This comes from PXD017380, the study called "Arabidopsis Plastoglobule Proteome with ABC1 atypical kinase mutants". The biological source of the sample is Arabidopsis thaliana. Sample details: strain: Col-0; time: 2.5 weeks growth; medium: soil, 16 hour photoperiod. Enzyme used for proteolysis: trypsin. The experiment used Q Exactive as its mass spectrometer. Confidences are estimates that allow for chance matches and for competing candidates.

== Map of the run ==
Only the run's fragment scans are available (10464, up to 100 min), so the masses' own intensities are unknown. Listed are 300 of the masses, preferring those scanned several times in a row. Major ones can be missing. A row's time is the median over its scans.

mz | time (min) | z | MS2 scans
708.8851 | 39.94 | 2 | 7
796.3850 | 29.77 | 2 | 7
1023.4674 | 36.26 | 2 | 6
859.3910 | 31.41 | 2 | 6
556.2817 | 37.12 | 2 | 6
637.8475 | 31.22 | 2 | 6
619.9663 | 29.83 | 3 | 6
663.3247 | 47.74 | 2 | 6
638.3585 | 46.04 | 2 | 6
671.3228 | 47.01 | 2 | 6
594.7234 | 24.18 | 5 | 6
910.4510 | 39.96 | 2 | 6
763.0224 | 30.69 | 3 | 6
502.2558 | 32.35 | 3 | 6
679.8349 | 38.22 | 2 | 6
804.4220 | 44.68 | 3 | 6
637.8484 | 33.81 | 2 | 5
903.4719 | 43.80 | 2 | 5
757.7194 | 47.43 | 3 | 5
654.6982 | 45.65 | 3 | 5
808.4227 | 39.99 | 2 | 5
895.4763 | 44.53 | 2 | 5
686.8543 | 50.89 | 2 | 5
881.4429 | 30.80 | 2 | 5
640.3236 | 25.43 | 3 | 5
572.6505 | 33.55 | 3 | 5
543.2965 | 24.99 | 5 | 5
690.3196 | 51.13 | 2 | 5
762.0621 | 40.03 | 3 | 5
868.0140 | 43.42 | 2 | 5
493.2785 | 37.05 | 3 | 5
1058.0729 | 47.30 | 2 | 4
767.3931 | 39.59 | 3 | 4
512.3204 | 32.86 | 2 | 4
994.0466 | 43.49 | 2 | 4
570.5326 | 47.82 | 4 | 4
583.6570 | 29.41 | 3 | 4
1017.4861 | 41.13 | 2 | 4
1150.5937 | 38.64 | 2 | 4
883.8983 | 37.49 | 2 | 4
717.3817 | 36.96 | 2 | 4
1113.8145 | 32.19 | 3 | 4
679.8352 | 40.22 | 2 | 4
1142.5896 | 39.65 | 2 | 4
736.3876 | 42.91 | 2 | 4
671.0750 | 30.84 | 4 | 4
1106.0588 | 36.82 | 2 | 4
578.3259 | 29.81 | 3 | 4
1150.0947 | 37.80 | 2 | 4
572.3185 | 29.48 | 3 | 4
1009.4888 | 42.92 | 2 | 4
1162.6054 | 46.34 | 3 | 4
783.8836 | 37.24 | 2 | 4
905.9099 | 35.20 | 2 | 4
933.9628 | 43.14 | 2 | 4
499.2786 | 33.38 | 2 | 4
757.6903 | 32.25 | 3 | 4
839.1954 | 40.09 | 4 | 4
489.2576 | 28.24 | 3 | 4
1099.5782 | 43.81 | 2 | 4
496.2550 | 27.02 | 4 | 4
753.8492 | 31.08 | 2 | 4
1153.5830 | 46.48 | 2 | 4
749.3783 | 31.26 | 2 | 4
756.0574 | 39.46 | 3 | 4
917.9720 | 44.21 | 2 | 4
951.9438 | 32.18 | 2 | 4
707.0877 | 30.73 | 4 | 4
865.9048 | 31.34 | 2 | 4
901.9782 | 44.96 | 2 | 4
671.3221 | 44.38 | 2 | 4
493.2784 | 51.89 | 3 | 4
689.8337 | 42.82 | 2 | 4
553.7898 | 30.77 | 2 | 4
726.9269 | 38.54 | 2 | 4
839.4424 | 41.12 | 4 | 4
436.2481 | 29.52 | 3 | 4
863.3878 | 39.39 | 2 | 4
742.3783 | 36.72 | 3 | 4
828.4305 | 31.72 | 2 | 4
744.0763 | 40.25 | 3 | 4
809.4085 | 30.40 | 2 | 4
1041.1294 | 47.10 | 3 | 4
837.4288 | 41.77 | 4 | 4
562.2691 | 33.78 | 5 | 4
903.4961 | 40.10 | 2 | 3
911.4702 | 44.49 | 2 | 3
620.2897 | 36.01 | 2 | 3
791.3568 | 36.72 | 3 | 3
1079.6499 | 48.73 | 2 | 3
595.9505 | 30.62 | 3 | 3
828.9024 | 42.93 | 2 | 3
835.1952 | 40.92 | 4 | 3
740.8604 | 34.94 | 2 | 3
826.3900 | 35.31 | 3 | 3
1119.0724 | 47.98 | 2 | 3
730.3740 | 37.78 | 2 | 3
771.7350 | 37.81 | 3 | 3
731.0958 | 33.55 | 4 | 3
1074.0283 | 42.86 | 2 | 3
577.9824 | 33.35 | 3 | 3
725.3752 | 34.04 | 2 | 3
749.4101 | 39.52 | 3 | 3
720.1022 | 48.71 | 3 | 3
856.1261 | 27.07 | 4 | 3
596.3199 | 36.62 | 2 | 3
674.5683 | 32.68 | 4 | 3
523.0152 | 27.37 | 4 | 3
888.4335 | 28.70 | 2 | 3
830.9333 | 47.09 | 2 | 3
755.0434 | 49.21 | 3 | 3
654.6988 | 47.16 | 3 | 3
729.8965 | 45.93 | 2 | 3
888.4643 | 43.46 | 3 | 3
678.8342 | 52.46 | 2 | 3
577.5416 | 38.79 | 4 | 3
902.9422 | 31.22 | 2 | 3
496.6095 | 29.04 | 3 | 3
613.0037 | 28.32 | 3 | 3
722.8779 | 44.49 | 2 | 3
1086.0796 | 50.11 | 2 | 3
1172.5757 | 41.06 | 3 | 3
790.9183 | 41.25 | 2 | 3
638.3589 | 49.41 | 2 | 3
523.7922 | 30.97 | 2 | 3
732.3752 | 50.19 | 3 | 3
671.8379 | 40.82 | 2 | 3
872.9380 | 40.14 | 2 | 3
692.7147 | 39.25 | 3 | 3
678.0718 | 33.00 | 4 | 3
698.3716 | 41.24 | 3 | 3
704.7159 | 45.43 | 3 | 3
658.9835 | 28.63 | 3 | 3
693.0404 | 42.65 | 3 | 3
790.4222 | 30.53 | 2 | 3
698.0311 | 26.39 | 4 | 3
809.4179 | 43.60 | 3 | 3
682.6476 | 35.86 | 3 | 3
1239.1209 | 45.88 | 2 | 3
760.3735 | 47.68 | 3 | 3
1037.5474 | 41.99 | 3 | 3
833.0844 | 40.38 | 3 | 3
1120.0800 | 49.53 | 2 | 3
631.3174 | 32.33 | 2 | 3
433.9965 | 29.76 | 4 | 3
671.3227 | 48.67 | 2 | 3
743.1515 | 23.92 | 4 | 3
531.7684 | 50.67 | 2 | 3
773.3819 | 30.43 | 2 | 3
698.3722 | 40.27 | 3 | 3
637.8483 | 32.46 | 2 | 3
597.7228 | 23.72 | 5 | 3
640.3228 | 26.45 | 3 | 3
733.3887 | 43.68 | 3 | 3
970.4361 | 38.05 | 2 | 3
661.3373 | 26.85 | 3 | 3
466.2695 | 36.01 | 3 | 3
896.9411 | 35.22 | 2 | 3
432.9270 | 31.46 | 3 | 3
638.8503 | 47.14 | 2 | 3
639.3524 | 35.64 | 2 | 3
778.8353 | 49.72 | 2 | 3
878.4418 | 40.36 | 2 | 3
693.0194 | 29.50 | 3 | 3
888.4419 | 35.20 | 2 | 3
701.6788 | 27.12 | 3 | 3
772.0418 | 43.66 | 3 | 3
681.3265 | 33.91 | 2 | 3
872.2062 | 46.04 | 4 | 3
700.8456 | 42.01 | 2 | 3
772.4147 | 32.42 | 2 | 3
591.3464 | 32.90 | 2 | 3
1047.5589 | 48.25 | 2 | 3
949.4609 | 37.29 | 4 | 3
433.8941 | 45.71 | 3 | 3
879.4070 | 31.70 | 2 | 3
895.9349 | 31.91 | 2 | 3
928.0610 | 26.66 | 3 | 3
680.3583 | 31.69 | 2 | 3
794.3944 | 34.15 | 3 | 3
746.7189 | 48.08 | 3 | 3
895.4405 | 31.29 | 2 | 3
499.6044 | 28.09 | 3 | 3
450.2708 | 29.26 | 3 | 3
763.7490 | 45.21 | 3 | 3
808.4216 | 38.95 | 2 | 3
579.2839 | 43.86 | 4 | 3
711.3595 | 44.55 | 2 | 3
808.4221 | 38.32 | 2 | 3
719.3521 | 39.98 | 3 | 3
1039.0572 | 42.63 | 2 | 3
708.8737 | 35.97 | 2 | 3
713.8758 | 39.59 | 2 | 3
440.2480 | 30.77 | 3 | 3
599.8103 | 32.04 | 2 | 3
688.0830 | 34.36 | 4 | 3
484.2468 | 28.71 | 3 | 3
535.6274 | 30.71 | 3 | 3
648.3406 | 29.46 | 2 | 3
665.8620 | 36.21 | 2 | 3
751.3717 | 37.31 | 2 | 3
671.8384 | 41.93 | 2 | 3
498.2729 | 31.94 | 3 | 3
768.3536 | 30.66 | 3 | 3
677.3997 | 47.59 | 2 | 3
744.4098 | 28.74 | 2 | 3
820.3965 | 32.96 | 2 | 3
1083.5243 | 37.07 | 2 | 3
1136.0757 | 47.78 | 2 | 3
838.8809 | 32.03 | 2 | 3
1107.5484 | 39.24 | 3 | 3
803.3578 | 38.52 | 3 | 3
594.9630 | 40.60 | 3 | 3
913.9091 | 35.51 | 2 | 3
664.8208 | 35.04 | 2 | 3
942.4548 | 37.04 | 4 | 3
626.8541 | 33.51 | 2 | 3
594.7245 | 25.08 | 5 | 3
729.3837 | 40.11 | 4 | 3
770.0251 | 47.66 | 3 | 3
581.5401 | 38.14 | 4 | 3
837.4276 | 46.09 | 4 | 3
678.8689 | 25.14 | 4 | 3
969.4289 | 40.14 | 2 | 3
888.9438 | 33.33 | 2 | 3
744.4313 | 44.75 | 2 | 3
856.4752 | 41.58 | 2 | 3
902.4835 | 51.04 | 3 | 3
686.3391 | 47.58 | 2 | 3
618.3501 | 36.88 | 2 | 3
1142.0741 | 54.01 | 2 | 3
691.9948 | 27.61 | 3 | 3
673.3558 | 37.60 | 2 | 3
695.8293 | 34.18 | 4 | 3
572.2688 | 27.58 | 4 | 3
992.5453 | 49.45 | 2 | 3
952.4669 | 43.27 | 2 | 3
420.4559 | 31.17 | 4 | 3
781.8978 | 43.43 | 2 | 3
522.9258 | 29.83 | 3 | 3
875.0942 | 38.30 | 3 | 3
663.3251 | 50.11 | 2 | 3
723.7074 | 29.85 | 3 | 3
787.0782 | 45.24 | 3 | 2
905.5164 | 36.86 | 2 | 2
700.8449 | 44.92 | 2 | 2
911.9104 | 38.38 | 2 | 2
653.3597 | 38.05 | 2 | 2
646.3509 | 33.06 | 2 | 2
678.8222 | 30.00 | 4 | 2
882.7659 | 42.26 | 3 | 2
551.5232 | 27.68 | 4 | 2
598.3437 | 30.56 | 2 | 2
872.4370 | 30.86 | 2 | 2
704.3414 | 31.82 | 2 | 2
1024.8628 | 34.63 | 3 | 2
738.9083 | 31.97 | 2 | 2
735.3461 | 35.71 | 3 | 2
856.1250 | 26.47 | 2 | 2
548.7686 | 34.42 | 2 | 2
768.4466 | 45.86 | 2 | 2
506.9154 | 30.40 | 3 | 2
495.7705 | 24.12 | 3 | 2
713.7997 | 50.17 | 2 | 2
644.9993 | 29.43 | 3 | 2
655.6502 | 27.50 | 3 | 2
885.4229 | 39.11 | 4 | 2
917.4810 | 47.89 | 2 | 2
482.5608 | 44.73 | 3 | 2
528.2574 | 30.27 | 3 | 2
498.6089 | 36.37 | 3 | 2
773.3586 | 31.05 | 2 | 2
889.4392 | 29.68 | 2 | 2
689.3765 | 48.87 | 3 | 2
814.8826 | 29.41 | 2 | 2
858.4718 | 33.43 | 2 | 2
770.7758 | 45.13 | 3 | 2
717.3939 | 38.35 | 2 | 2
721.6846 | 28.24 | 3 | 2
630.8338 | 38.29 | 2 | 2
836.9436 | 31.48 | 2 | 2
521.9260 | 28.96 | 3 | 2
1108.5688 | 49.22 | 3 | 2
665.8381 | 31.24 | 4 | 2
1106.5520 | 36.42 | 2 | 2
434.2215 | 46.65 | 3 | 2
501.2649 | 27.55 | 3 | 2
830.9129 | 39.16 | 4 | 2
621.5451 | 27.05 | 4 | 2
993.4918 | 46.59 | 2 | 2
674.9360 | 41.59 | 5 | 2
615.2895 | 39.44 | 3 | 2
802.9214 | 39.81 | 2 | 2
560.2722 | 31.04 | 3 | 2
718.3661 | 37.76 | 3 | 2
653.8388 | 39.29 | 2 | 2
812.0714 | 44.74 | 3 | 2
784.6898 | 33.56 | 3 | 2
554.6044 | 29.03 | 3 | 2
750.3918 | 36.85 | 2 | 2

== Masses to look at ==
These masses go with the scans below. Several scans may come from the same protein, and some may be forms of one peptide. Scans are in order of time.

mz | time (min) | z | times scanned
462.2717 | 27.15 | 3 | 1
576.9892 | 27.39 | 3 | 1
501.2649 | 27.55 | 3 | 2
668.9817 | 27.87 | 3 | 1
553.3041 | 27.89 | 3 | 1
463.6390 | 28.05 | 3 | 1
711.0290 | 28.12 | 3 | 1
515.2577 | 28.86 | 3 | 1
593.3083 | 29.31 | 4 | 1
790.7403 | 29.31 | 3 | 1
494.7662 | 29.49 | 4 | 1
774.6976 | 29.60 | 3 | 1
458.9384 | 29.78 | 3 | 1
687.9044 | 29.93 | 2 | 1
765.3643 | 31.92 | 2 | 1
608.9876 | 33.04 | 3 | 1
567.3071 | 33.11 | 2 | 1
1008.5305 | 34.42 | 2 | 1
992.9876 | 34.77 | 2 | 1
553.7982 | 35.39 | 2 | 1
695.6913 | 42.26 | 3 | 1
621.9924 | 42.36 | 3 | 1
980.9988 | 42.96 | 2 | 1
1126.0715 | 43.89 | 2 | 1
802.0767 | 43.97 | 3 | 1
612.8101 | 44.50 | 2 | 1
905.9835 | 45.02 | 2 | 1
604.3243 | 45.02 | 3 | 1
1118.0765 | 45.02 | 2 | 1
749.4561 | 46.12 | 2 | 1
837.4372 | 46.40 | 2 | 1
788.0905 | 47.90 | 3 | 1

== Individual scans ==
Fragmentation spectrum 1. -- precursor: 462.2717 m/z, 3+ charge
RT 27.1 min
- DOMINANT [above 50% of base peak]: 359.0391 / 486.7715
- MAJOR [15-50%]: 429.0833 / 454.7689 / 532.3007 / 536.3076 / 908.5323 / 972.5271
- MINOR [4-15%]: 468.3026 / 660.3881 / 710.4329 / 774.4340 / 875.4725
Peptide: VTIVPTNKPM(+15.99)IR
Confidence in the match: 0.99
From: Protein translocase subunit SECA1, chloroplastic (SECA1, Q9SYI0)
Peaks accounted for: y8-CH4SO²⁺ (454.7689), y8²⁺ (486.7715), y4 (532.3007), y9²⁺ (536.3076), y5 (660.3881), y6-CH4SO (710.4329), y6 (774.4340), y7 (875.4725), y8-CH4SO (908.5323), y8 (972.5271)

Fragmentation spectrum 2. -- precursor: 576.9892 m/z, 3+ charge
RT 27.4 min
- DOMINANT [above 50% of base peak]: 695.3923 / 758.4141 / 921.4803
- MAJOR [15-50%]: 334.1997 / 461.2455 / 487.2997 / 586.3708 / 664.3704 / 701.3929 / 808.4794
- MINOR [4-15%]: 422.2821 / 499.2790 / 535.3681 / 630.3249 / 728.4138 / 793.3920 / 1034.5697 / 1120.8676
Peptide: C(+71.04)VKPPVIYGDVSRPK
Confidence in the match: 0.75
Close rivals: something unlisted, 0.25
From: 5-methyltetrahydropteroyltriglutamate--homocysteine methyltransferase 1 (MS1, O50008) (or a close relative), if the peptide is right
Peaks accounted for: y8²⁺ (461.2455), y4 (487.2997), b4 (499.2790), y5 (586.3708), y12²⁺ (664.3704), b6 (695.3923), y6 (701.3929), y13²⁺ (728.4138), y7 (758.4141), b7 (808.4794), y8 (921.4803), y9 (1034.5697)

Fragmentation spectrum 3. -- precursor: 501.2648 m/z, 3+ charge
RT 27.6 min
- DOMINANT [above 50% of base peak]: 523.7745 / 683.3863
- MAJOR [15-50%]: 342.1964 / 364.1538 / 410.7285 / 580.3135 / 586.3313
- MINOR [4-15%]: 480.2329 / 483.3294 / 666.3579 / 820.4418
Peptide: ENVLPEHPPSVQR
Confidence in the match: 0.90
From: Probable acyl-CoA dehydrogenase IBR3 (IBR3, Q8RWZ3)
Peaks accounted for: y6²⁺ (342.1964), y7²⁺ (410.7285), y9²⁺ (523.7745), y10²⁺ (580.3135), y5 (586.3313), y6-NH3 (666.3579), y6 (683.3863), y7 (820.4418)

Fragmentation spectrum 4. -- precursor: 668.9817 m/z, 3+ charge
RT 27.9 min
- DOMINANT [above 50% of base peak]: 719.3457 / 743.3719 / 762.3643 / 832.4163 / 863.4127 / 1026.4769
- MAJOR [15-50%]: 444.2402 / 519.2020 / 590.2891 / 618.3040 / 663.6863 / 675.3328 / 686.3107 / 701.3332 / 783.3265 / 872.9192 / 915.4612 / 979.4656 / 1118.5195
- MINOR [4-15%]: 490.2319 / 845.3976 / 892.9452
Peptide: KSDIC(+71.04)TIM(+15.99)YTSGTTGDPK
Confidence in the match: 0.35
Close rivals: something unlisted, 0.65
From: Long chain acyl-CoA synthetase 4 (LACS4, Q9T0A0), if the peptide is right
Peaks accounted for: b4 (444.2402), b8²⁺ (490.2319), y6 (618.3040), y7 (675.3328), b6-H2O (701.3332), b6 (719.3457), y8 (762.3643), b7 (832.4163), y9-H2O (845.3976), y9 (863.4127), b8-CH4SO (915.4612), b8 (979.4656), y10 (1026.4769)

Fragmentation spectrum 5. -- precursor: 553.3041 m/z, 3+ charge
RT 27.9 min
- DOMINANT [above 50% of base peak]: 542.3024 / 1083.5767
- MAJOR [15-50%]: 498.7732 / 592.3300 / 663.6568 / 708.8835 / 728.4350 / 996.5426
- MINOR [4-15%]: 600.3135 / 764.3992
Peptide: LQAYVSGPNGEGPLKK
Confidence in the match: 0.90
From: Nuclear pore complex protein NUP155 (NUP155, F4HXV6)
Peaks accounted for: y10²⁺ (498.7732), y11²⁺ (542.3024), y14²⁺ (708.8835), y7 (728.4350), y15-NH3²⁺ (764.3992), y10 (996.5426), y11 (1083.5767)

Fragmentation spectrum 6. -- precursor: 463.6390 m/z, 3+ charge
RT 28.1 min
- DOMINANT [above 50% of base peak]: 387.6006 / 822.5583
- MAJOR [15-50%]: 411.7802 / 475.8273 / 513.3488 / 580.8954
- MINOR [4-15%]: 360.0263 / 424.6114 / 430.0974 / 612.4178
Peptide: VEPLKPLVIKPR
Confidence in the match: 0.90
From: NADPH--cytochrome P450 reductase 2 (ATR2, Q9SUM3)
Peaks accounted for: y10³⁺ (387.6006), y7²⁺ (411.7802), y8²⁺ (475.8273), y4 (513.3488), y10²⁺ (580.8954), y5 (612.4178), y7 (822.5583)

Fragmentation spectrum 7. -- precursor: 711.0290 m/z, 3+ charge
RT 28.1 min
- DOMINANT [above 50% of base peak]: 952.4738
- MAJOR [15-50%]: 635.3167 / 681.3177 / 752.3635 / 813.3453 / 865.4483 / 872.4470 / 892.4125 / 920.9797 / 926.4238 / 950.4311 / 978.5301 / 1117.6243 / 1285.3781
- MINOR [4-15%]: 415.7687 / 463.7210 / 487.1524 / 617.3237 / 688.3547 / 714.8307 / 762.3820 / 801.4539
Peptide: LNPDDDKQNILLAGM(+15.99)SDKK
Confidence in the match: 0.90
From: Pre-mRNA-processing factor 17 (Q9XIJ3)
Peaks accounted for: b8²⁺ (463.7210), y6-CH4SO (617.3237), y17³⁺ (635.3167), y6 (681.3177), y7 (752.3635), y8-CH4SO (801.4539), y8 (865.4483), b8 (926.4238), y17²⁺ (952.4738), y9 (978.5301)

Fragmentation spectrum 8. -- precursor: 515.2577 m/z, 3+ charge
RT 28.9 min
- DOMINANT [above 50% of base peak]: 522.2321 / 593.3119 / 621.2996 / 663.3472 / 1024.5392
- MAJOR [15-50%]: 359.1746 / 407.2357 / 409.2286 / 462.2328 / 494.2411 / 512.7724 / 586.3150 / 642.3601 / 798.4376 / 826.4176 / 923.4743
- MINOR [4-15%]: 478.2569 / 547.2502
Peptide: SRDYVPYANAPYK
Confidence in the match: 0.99
From: Probable methyltransferase PMT2 (At1g26850, B9DFI7)
Peaks accounted for: y3 (407.2357), y8²⁺ (462.2328), y4 (478.2569), b4 (522.2321), y10²⁺ (593.3119), b5 (621.2996), y6 (663.3472), y7 (826.4176), y8 (923.4743)

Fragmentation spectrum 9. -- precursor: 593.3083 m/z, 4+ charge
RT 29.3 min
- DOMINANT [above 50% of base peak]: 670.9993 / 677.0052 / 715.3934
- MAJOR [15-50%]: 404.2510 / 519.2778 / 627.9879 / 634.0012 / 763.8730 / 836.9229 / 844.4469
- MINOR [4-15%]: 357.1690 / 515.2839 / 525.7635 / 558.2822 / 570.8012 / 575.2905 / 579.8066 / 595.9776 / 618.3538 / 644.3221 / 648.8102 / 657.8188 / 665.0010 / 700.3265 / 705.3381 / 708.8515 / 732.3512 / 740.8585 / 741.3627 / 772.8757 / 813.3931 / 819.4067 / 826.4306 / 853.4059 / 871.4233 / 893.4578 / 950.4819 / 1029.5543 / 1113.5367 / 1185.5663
Peptide: EVIENLKQEEEGKEPVDASVK
Confidence in the match: 0.99
From: Nucleolar protein 56 (At1g56110, A0A178WNA8)
Peaks accounted for: y4 (404.2510), y10²⁺ (515.2839), y5 (519.2778), y15³⁺ (558.2822), y11-H2O²⁺ (570.8012), y11²⁺ (579.8066), y16³⁺ (595.9776), y6 (618.3538), y17³⁺ (634.0012), y12²⁺ (644.3221), y18³⁺ (677.0052), y13-NH3²⁺ (700.3265), y13²⁺ (708.8515), y7 (715.3934), y14-H2O²⁺ (763.8730), y14²⁺ (772.8757), b14-H2O²⁺ (819.4067), y8-H2O (826.4306), y15²⁺ (836.9229), y8 (844.4469), y16²⁺ (893.4578), y17²⁺ (950.4819), y10 (1029.5543)

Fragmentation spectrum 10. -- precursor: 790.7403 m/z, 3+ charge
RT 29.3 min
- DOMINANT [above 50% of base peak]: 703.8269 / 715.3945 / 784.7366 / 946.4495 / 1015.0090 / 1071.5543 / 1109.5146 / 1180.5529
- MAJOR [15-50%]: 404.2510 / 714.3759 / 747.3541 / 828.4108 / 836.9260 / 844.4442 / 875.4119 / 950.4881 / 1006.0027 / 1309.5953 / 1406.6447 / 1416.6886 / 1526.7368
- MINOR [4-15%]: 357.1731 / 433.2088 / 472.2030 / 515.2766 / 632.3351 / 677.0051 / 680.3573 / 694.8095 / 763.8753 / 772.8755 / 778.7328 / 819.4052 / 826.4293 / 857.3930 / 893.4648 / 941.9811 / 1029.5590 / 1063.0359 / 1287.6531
The same neutral mass as scan 9, in a different charge state and at about the same time. Shared peaks include scan 9's y8, y10, y10²⁺, y14²⁺, y15²⁺, y16²⁺, y17²⁺ and y18³⁺.
Peptide: EVIENLKQEEEGKEPVDASVK
Confidence in the match: 0.99
From: Nucleolar protein 56 (At1g56110, A0A178WNA8)
Peaks accounted for: y4 (404.2510), y10²⁺ (515.2766), y18³⁺ (677.0051), b6-H2O (680.3573), y7 (715.3945), y14²⁺ (772.8755), p-H2O³⁺ (784.7366), b14-H2O²⁺ (819.4052), y8-H2O (826.4293), b14²⁺ (828.4108), y15²⁺ (836.9260), y8 (844.4442), y16²⁺ (893.4648), y17-NH3²⁺ (941.9811), y17²⁺ (950.4881), y18-H2O²⁺ (1006.0027), y18²⁺ (1015.0090), y10 (1029.5590), y19²⁺ (1071.5543), y12 (1287.6531), y13 (1416.6886), y14-H2O (1526.7368)

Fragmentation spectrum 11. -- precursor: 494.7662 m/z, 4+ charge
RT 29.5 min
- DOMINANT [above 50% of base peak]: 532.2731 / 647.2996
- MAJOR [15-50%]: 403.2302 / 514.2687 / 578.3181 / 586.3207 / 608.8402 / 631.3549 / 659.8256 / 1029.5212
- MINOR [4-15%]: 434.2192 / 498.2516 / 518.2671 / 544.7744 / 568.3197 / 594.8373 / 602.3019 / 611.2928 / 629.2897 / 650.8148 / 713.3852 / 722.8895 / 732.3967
Peptide: LKM(+15.99)EITSKPTALDELDR
Confidence in the match: 0.99
From: Chaperone protein ClpB3, chloroplastic (CLPB3, Q9LF37)
Peaks accounted for: y3 (403.2302), b4 (518.2671), y4 (532.2731), b11²⁺ (608.8402), y5-H2O (629.2897), b5 (631.3549), y5 (647.2996), b13²⁺ (722.8895), b6 (732.3967), y9 (1029.5212)

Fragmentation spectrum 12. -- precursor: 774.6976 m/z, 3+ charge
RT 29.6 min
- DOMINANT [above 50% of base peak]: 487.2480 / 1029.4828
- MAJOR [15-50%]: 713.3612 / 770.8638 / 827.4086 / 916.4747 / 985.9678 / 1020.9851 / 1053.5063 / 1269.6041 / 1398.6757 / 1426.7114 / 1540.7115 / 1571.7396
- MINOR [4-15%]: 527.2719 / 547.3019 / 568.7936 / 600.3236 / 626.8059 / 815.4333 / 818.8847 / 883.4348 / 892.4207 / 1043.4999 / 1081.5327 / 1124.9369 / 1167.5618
Peptide: YTSSTELDGVDTHTSQIPNEK
Confidence in the match: 0.99
From: SLH domain-containing protein (Q9FHB9)
Peaks accounted for: y4 (487.2480), y9²⁺ (527.2719), y10-H2O²⁺ (568.7936), y5 (600.3236), y11-NH3²⁺ (626.8059), y13²⁺ (713.3612), y14²⁺ (770.8638), y7 (815.4333), y15-NH3²⁺ (818.8847), y15²⁺ (827.4086), y8 (916.4747), y18²⁺ (985.9678), y19-NH3²⁺ (1020.9851), y19²⁺ (1029.4828), y11 (1269.6041), y14 (1540.7115)

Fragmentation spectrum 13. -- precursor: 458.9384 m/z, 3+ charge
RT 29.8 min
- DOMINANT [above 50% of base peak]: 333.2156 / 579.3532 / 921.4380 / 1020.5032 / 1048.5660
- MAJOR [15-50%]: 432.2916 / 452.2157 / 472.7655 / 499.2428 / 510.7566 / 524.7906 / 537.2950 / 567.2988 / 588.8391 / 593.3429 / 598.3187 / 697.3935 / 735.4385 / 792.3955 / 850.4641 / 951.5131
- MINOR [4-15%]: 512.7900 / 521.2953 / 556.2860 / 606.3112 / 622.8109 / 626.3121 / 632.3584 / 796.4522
Peptide: VVKPTDGVFVSVK
Confidence in the match: 0.99
From: Protein translocase subunit SECA1, chloroplastic (SECA1, Q9SYI0)
Peaks accounted for: y3 (333.2156), b10-H2O²⁺ (512.7900), y10²⁺ (524.7906), y5 (579.3532), y11²⁺ (588.8391), b7 (697.3935), y7 (735.4385), b8 (796.4522), y8 (850.4641), y9 (951.5131), y10 (1048.5660)

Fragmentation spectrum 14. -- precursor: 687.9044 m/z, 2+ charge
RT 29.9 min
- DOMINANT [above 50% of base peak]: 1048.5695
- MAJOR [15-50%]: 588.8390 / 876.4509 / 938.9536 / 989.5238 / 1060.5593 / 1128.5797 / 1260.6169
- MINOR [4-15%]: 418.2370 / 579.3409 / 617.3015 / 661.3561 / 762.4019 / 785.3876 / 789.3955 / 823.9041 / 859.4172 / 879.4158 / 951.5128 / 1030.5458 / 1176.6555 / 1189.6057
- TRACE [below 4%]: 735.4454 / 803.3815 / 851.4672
Same neutral mass as scan 13, at another charge and at about the same time. Shared peaks include that scan's y5, y7, y9, y10 and y11²⁺.
Peptide: VVKPTDGVFVSVK
Confidence in the match: 0.90
From: Protein translocase subunit SECA1, chloroplastic (SECA1, Q9SYI0)
Peaks accounted for: y5 (579.3409), y11²⁺ (588.8390), y7 (735.4454), y9 (951.5128), y10-H2O (1030.5458), y10 (1048.5695), y11 (1176.6555)
Apparently also in the isolation window: IAEALNTSGLQEK, 2+, precursor 687.37. Ions: y6 (661.3561), y7 (762.4019), y9 (989.5238), y10 (1060.5593), y11 (1189.6057)

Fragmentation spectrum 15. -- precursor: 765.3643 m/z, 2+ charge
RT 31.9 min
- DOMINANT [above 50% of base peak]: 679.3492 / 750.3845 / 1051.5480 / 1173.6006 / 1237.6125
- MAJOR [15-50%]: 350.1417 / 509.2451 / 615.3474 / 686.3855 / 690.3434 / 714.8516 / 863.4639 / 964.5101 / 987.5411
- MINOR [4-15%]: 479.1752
Peptide: YEGESTLAGLM(+15.99)QSK
Confidence in the match: 0.99
From: Serine/threonine-protein kinase STN7, chloroplastic (STN7, Q9S713)
Peaks accounted for: b3 (350.1417), b4 (479.1752), y4 (509.2451), y6-CH4SO (615.3474), y6 (679.3492), y7-CH4SO (686.3855), y7 (750.3845), y8 (863.4639), y9 (964.5101), y10 (1051.5480), y12 (1237.6125)

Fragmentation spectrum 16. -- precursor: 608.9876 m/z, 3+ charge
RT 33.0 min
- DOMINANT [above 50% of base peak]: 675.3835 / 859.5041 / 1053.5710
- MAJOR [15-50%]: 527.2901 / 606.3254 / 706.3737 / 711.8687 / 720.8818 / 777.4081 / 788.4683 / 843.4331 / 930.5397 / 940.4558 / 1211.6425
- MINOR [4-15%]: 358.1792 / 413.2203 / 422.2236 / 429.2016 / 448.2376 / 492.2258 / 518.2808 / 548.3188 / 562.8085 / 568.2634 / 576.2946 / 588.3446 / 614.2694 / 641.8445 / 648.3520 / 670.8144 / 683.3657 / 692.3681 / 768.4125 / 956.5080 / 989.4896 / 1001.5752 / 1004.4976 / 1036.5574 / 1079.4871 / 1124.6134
Peptide: DGVLGTASAPIHTISTER
Confidence in the match: 0.99
From: ATP-dependent zinc metalloprotease FTSH 4, mitochondrial (FTSH4, O80983)
Peaks accounted for: y7-H2O²⁺ (413.2203), y7²⁺ (422.2236), y9-H2O²⁺ (518.2808), y9²⁺ (527.2901), y10²⁺ (562.8085), y11²⁺ (606.3254), y12²⁺ (641.8445), y13-H2O²⁺ (683.3657), y13²⁺ (692.3681), y6 (706.3737), y14-H2O²⁺ (711.8687), y14²⁺ (720.8818), y15-H2O²⁺ (768.4125), y7 (843.4331), y8 (956.5080), y9-NH3 (1036.5574), y9 (1053.5710), y10 (1124.6134), y11 (1211.6425)
Apparently also in the isolation window: AGSAAALSSLVNR, 2+, precursor 608.84. Ions: y5 (588.3446), y6 (675.3835), y7 (788.4683), y8 (859.5041), y9 (930.5397), y10 (1001.5752)

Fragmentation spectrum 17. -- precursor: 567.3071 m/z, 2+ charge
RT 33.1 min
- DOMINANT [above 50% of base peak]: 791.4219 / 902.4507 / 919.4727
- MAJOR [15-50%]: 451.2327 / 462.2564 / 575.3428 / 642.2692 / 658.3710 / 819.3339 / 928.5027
Peptide: TIQSEISDLK
Confidence in the match: 0.90
From: AT3g61870/F21F14_40 (F21F14.40, Q9M277)
Peaks accounted for: y8-H2O²⁺ (451.2327), y4 (462.2564), y5 (575.3428), y7 (791.4219), y8-NH3 (902.4507), y8 (919.4727)

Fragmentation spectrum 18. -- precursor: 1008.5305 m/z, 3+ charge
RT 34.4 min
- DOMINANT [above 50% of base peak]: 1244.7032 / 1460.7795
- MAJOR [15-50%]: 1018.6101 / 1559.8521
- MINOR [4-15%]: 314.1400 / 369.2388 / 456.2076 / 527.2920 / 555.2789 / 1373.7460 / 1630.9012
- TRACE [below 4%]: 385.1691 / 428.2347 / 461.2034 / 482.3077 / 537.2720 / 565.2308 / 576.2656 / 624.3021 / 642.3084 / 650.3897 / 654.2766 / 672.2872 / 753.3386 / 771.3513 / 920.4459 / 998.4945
Peptide: no reliable match

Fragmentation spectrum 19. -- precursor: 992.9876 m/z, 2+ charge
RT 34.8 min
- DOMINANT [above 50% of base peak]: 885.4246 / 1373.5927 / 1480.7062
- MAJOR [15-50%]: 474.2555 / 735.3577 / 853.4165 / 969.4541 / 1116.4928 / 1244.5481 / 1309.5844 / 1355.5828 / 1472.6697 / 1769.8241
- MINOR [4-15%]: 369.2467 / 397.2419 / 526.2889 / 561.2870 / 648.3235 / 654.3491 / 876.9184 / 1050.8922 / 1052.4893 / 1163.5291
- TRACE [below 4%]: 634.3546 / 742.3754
Peptide: TIPSLVEQM(+15.99)SFSSSPETK at M+1
Confidence in the match: 0.99
From: phosphoglucomutase (alpha-D-glucose-1,6-bisphosphate-dependent) (AT9943_LOCUS2029, A0A7G2DSK9)
Peaks accounted for: y4 (474.2555), internal PSLVE (526.2889), y5 (561.2870), y6 (648.3235), internal PSLVEQ (654.3491), y7 (735.3577), y16-CH4SO²⁺ (853.4165), y16-NH3²⁺ (876.9184), y16²⁺ (885.4246), y9 (969.4541), y10-CH4SO (1052.4893), y10 (1116.4928), y11 (1244.5481), y12-H2O (1355.5828), y12 (1373.5927), y13 (1472.6697), y16 (1769.8241)

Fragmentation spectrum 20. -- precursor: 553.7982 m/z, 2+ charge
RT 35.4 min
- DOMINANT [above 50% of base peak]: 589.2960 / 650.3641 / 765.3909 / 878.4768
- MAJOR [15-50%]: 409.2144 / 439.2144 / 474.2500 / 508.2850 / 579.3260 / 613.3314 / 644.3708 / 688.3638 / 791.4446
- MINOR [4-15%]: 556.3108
Peptide: EVLDAAVFSR
Confidence in the match: 0.99
From: phosphoglucomutase (alpha-D-glucose-1,6-bisphosphate-dependent) (AT9943_LOCUS2029, A0A7G2DSK9)
Peaks accounted for: b4-H2O (439.2144), y4 (508.2850), y5 (579.3260), y6 (650.3641), y7 (765.3909), y8 (878.4768)

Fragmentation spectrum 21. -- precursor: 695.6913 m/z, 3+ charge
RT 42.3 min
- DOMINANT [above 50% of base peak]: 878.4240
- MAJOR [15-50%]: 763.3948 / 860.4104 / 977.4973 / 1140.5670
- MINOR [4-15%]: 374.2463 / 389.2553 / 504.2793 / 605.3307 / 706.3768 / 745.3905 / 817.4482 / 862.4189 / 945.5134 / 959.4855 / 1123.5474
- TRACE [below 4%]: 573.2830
Peptide: LFLLDSGAQYVDGTTDITR
Confidence in the match: 0.99
From: Aminopeptidase P2 (APP2, Q8RY11)
Peaks accounted for: b3 (374.2463), y3 (389.2553), y4 (504.2793), y5 (605.3307), y6 (706.3768), y7-H2O (745.3905), y7 (763.3948), b8 (817.4482), y8-H2O (860.4104), y8 (878.4240), b9 (945.5134), y9-H2O (959.4855), y9 (977.4973), y10-NH3 (1123.5474), y10 (1140.5670)

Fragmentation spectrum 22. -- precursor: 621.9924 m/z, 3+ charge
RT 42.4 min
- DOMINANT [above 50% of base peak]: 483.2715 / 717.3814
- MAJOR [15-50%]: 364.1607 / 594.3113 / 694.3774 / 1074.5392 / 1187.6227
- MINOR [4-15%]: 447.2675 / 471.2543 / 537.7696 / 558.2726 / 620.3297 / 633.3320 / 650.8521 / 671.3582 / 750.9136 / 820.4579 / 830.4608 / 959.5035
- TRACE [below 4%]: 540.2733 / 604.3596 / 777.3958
Peptide: SEFLSLLDEIPHPPNR
Confidence in the match: 0.99
From: Pentatricopeptide repeat-containing protein At5g46580, chloroplastic (At5g46580, Q9LS25)
Peaks accounted for: y8-H2O²⁺ (471.2543), y4 (483.2715), y9²⁺ (537.7696), y10²⁺ (594.3113), y5 (620.3297), y11²⁺ (650.8521), y12²⁺ (694.3774), y6 (717.3814), y13²⁺ (750.9136), y7 (830.4608), y8 (959.5035), y9 (1074.5392), y10 (1187.6227)

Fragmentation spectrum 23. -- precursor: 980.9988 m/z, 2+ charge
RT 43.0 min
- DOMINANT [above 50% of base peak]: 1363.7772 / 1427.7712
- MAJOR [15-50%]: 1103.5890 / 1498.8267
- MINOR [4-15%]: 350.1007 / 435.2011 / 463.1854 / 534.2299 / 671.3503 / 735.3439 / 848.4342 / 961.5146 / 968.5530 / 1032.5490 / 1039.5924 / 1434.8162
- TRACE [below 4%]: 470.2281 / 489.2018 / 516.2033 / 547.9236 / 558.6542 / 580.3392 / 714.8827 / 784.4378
Peptide: M(+15.99)SDIAPNLAALIGEM(+15.99)VGAR
Confidence in the match: 0.90
From: Nucleolar protein 56 (At1g56110, A0A178WNA8)
Peaks accounted for: b3 (350.1007), b4 (463.1854), b5-CH4SO (470.2281), b5-H2O (516.2033), b5 (534.2299), y7-CH4SO (671.3503), y7 (735.3439), y8 (848.4342), y9 (961.5146), y10-CH4SO (968.5530), y10 (1032.5490), y11-CH4SO (1039.5924), y11 (1103.5890), y14-CH4SO (1363.7772), y14 (1427.7712), y15-CH4SO (1434.8162), y15 (1498.8267)

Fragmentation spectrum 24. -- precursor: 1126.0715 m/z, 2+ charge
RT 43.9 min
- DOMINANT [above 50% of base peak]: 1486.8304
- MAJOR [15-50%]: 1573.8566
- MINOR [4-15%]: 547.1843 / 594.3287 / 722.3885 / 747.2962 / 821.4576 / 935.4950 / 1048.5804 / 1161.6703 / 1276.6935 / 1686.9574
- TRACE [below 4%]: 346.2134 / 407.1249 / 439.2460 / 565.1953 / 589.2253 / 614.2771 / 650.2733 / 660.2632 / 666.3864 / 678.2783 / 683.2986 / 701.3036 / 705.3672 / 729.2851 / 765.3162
Peptide: ASM(+15.99)GSDLSPLDLINVQTFAQK
Confidence in the match: 0.99
From: Nucleolar protein 56 (At1g56110, A0A178WNA8)
Peaks accounted for: y3 (346.2134), internal M(+15.99)GSD (407.1249), b6-H2O (547.1843), b6 (565.1953), y5 (594.3287), b7-CH4SO (614.2771), b7-H2O (660.2632), internal PLDLIN (666.3864), b7 (678.2783), y6-NH3 (705.3672), y6 (722.3885), b8-H2O (747.2962), b8 (765.3162), y7 (821.4576), y8 (935.4950), y9 (1048.5804), y10 (1161.6703), y11 (1276.6935), y13 (1486.8304), y14 (1573.8566), y15 (1686.9574)

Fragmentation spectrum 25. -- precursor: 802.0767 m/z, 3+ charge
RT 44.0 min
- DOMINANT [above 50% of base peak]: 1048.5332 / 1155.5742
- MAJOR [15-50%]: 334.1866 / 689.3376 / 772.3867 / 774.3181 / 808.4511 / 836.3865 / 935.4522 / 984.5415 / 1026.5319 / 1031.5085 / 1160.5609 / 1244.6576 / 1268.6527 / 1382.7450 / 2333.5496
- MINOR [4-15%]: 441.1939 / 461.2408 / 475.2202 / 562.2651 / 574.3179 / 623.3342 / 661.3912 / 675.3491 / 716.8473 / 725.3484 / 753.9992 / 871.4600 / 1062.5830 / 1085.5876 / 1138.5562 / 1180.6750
Peptide: AAGATW(+3.99)IQLDEPVLVM(+15.99)DLEGQK
Confidence in the match: 0.35
Close rivals: something unlisted, 0.65
From: 5-methyltetrahydropteroyltriglutamate--homocysteine methyltransferase 1 (MS1, O50008), if the peptide is right
Peaks accounted for: y4 (461.2408), internal LVM(+15.99)D (475.2202), b6 (562.2651), y5 (574.3179), b7 (675.3491), y6 (689.3376), y7-CH4SO (772.3867), y7 (836.3865), y8 (935.4522), y9-CH4SO (984.5415), b10 (1031.5085), y9 (1048.5332), b11 (1160.5609), y11 (1244.6576)

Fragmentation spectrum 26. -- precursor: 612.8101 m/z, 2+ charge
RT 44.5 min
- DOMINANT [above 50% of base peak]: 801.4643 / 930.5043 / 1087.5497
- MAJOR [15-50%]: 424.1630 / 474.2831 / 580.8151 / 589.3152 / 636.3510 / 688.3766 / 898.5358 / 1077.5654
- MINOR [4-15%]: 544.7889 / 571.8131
Peptide: M(+15.99)FELVDWLR
Confidence in the match: 0.99
From: Probable acyl-CoA dehydrogenase IBR3 (IBR3, Q8RWZ3)
Peaks accounted for: y3 (474.2831), y4 (589.3152), y5 (688.3766), y6 (801.4643), y7 (930.5043), y8 (1077.5654)

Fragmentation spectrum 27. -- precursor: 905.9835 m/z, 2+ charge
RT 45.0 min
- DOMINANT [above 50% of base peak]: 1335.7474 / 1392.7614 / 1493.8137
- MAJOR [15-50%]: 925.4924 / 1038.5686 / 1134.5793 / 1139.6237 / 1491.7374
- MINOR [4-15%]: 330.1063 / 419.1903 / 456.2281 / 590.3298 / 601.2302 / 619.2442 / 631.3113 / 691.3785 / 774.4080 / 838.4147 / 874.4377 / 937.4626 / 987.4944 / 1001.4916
Peptide: GM(+15.99)LTGPVTILNW(+3.99)SFVR
Confidence in the match: 0.35
Close rivals: something unlisted, 0.65
From: 5-methyltetrahydropteroyltriglutamate--homocysteine methyltransferase 1 (MS1, O50008) (or a close relative), if the peptide is right
Peaks accounted for: b4 (419.1903), y7 (925.4924), y8 (1038.5686), y9 (1139.6237), y11 (1335.7474), y12 (1392.7614), y13 (1493.8137)

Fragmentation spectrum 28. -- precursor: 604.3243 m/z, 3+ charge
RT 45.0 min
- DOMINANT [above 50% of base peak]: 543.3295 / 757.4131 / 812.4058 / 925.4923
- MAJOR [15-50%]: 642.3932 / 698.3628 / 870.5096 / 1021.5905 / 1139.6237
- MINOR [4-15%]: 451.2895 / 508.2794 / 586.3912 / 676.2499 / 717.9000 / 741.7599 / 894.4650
Peptide: GM(+15.99)LTGPVTILNW(+3.99)SFVR
Confidence in the match: 0.35
Close rivals: GMLTGP(+15.99)VTILNW(+3.99)SFVR, 0.05; something unlisted, 0.60
Same sequence; the site is what is uncertain.
From: 5-methyltetrahydropteroyltriglutamate--homocysteine methyltransferase 1 (MS1, O50008) (or a close relative), if the peptide is right
Fragments explained for the leading candidate: y5 (698.3628), y6 (812.4058), y7 (925.4923), y9 (1139.6237)

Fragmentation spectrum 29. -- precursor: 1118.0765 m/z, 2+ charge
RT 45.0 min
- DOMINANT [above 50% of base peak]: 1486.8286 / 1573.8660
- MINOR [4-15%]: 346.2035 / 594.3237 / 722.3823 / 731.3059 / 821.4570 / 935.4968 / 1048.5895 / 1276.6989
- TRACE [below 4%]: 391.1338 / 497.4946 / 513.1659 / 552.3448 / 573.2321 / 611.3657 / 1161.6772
Compared with scan 24, the neutral mass is about 15.99 Da lighter. The peaks in common include that scan's y6, y7, y8, y9, y10, y11, y13 and y14.
Peptide: ASMGSDLSPLDLINVQTFAQK
Confidence in the match: 0.99
From: Nucleolar protein 56 (At1g56110, A0A178WNA8)
Peaks accounted for: y3 (346.2035), internal PLDLI (552.3448), y5 (594.3237), y6 (722.3823), b8-H2O (731.3059), y7 (821.4570), y8 (935.4968), y9 (1048.5895), y10 (1161.6772), y11 (1276.6989), y13 (1486.8286), y14 (1573.8660)

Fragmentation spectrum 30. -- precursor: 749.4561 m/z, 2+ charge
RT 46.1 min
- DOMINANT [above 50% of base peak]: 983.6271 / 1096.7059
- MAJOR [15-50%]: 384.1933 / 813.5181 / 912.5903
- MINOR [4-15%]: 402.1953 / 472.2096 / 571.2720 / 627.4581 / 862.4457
Peptide: ASATAIAVADILLLR
Confidence in the match: 0.90
From: Probable cadmium/zinc-transporting ATPase HMA1, chloroplastic (HMA1, Q9M3H5)
Peaks accounted for: b5-H2O (384.1933), b5 (402.1953), y5 (627.4581), y7 (813.5181), y8 (912.5903), y9 (983.6271), y10 (1096.7059)

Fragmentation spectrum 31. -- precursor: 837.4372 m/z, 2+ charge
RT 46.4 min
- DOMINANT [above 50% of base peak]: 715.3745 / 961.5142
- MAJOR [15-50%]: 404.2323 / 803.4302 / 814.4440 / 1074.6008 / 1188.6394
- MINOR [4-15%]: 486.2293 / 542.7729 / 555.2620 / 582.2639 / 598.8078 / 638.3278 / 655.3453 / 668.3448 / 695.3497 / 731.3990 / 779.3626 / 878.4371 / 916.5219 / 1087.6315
Peptide: EGLWNLFVPVDSAAR
Confidence in the match: 0.90
From: Probable acyl-CoA dehydrogenase IBR3 (IBR3, Q8RWZ3)
Peaks accounted for: b5-H2O (582.2639), b6-H2O (695.3497), y7 (715.3745), y8 (814.4440), y9 (961.5142), y10 (1074.6008), y11 (1188.6394)

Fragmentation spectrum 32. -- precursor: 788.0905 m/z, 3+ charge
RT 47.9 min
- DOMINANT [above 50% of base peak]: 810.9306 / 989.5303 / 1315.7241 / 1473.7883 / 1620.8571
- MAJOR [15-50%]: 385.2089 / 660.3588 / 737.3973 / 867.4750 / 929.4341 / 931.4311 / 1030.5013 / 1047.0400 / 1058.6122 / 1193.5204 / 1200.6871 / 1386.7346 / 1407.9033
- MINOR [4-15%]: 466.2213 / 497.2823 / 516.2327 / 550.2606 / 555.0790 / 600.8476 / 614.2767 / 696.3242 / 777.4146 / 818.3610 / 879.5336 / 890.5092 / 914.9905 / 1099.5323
Peptide: VGIDPFLFSADAAEELKEVIAK
Confidence in the match: 0.90
From: Aminopeptidase P2 (APP2, Q8RY11)
Peaks accounted for: b4 (385.2089), y11²⁺ (600.8476), y14²⁺ (737.3973), y15²⁺ (810.9306), y16²⁺ (867.4750), y18²⁺ (989.5303), y19²⁺ (1047.0400), y9 (1058.6122), y11 (1200.6871), y12 (1315.7241), y14 (1473.7883), y15 (1620.8571)

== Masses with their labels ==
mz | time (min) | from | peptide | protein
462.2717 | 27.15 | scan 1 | VTIVPTNKPM(+15.99)IR | SECA1
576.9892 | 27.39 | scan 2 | C(+71.04)VKPPVIYGDVSRPK (uncertain) | MS1 (or a close relative), if the peptide is right
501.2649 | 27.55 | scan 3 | ENVLPEHPPSVQR | IBR3
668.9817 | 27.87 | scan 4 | KSDIC(+71.04)TIM(+15.99)YTSGTTGDPK (only a guess) | LACS4, if the peptide is right
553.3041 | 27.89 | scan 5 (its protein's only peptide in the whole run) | LQAYVSGPNGEGPLKK | NUP155 (rests on one peptide)
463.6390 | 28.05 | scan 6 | VEPLKPLVIKPR | ATR2
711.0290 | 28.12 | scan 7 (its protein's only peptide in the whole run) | LNPDDDKQNILLAGM(+15.99)SDKK | Pre-mRNA-processing factor 17 (Q9XIJ3) (rests on one peptide)
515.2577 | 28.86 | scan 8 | SRDYVPYANAPYK | At1g26850
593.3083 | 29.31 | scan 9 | EVIENLKQEEEGKEPVDASVK | Nucleolar protein 56 (A0A178WNA8)
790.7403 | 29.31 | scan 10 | EVIENLKQEEEGKEPVDASVK | Nucleolar protein 56 (A0A178WNA8)
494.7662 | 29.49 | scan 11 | LKM(+15.99)EITSKPTALDELDR | CLPB3
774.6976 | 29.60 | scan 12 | YTSSTELDGVDTHTSQIPNEK | SLH domain-containing protein (Q9FHB9)
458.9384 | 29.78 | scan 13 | VVKPTDGVFVSVK | SECA1
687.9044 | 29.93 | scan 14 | VVKPTDGVFVSVK | SECA1
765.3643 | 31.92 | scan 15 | YEGESTLAGLM(+15.99)QSK | STN7
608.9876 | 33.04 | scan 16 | DGVLGTASAPIHTISTER | FTSH4
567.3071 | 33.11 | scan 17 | TIQSEISDLK | F21F14.40
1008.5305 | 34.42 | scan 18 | unassigned | -
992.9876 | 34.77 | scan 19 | TIPSLVEQM(+15.99)SFSSSPETK at M+1 | phosphoglucomutase (alpha-D-glucose-1,6-bisphosphate-dependent) (A0A7G2DSK9)
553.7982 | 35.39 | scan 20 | EVLDAAVFSR | phosphoglucomutase (alpha-D-glucose-1,6-bisphosphate-dependent) (A0A7G2DSK9)
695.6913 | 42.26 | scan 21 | LFLLDSGAQYVDGTTDITR | APP2
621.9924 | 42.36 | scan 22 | SEFLSLLDEIPHPPNR | At5g46580
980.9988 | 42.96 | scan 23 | M(+15.99)SDIAPNLAALIGEM(+15.99)VGAR | Nucleolar protein 56 (A0A178WNA8)
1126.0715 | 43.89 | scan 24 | ASM(+15.99)GSDLSPLDLINVQTFAQK | Nucleolar protein 56 (A0A178WNA8)
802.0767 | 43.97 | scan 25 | AAGATW(+3.99)IQLDEPVLVM(+15.99)DLEGQK (only a guess) | MS1, if the peptide is right
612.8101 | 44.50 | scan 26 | M(+15.99)FELVDWLR | IBR3
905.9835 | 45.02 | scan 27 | GM(+15.99)LTGPVTILNW(+3.99)SFVR (only a guess) | MS1 (or a close relative), if the peptide is right
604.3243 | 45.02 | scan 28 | GM(+15.99)LTGPVTILNW(+3.99)SFVR (only a guess) | MS1 (or a close relative), if the peptide is right
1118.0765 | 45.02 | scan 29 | ASMGSDLSPLDLINVQTFAQK | Nucleolar protein 56 (A0A178WNA8)
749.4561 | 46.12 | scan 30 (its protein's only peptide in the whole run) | ASATAIAVADILLLR | HMA1 (rests on one peptide)
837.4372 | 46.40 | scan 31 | EGLWNLFVPVDSAAR | IBR3
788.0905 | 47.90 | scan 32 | VGIDPFLFSADAAEELKEVIAK | APP2

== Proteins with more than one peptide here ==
- Scans 1, 13 and 14: 2 peptides of Protein translocase subunit SECA1, chloroplastic (SECA1, Q9SYI0). These scans cover residues 464-475 and 592-604 of its 1022 residues.
- Scans 3, 26 and 31: 3 peptides of Probable acyl-CoA dehydrogenase IBR3 (IBR3, Q8RWZ3). These scans cover residues 204-212, 372-384 and 454-468 of its 824 residues.
- Scans 9, 10, 23, 24 and 29: 3 peptides of Nucleolar protein 56 (At1g56110, A0A178WNA8). These scans cover residues 253-273, 292-310 and 426-446 of its 522 residues.
- Scans 19 and 20: 2 peptides of phosphoglucomutase (alpha-D-glucose-1,6-bisphosphate-dependent) (AT9943_LOCUS2029, A0A7G2DSK9). These scans cover residues 563-572 and 722-739 of its 1433 residues.
- Scans 21 and 32: 2 peptides of Aminopeptidase P2 (APP2, Q8RY11). These scans cover residues 187-208 and 502-520 of its 710 residues.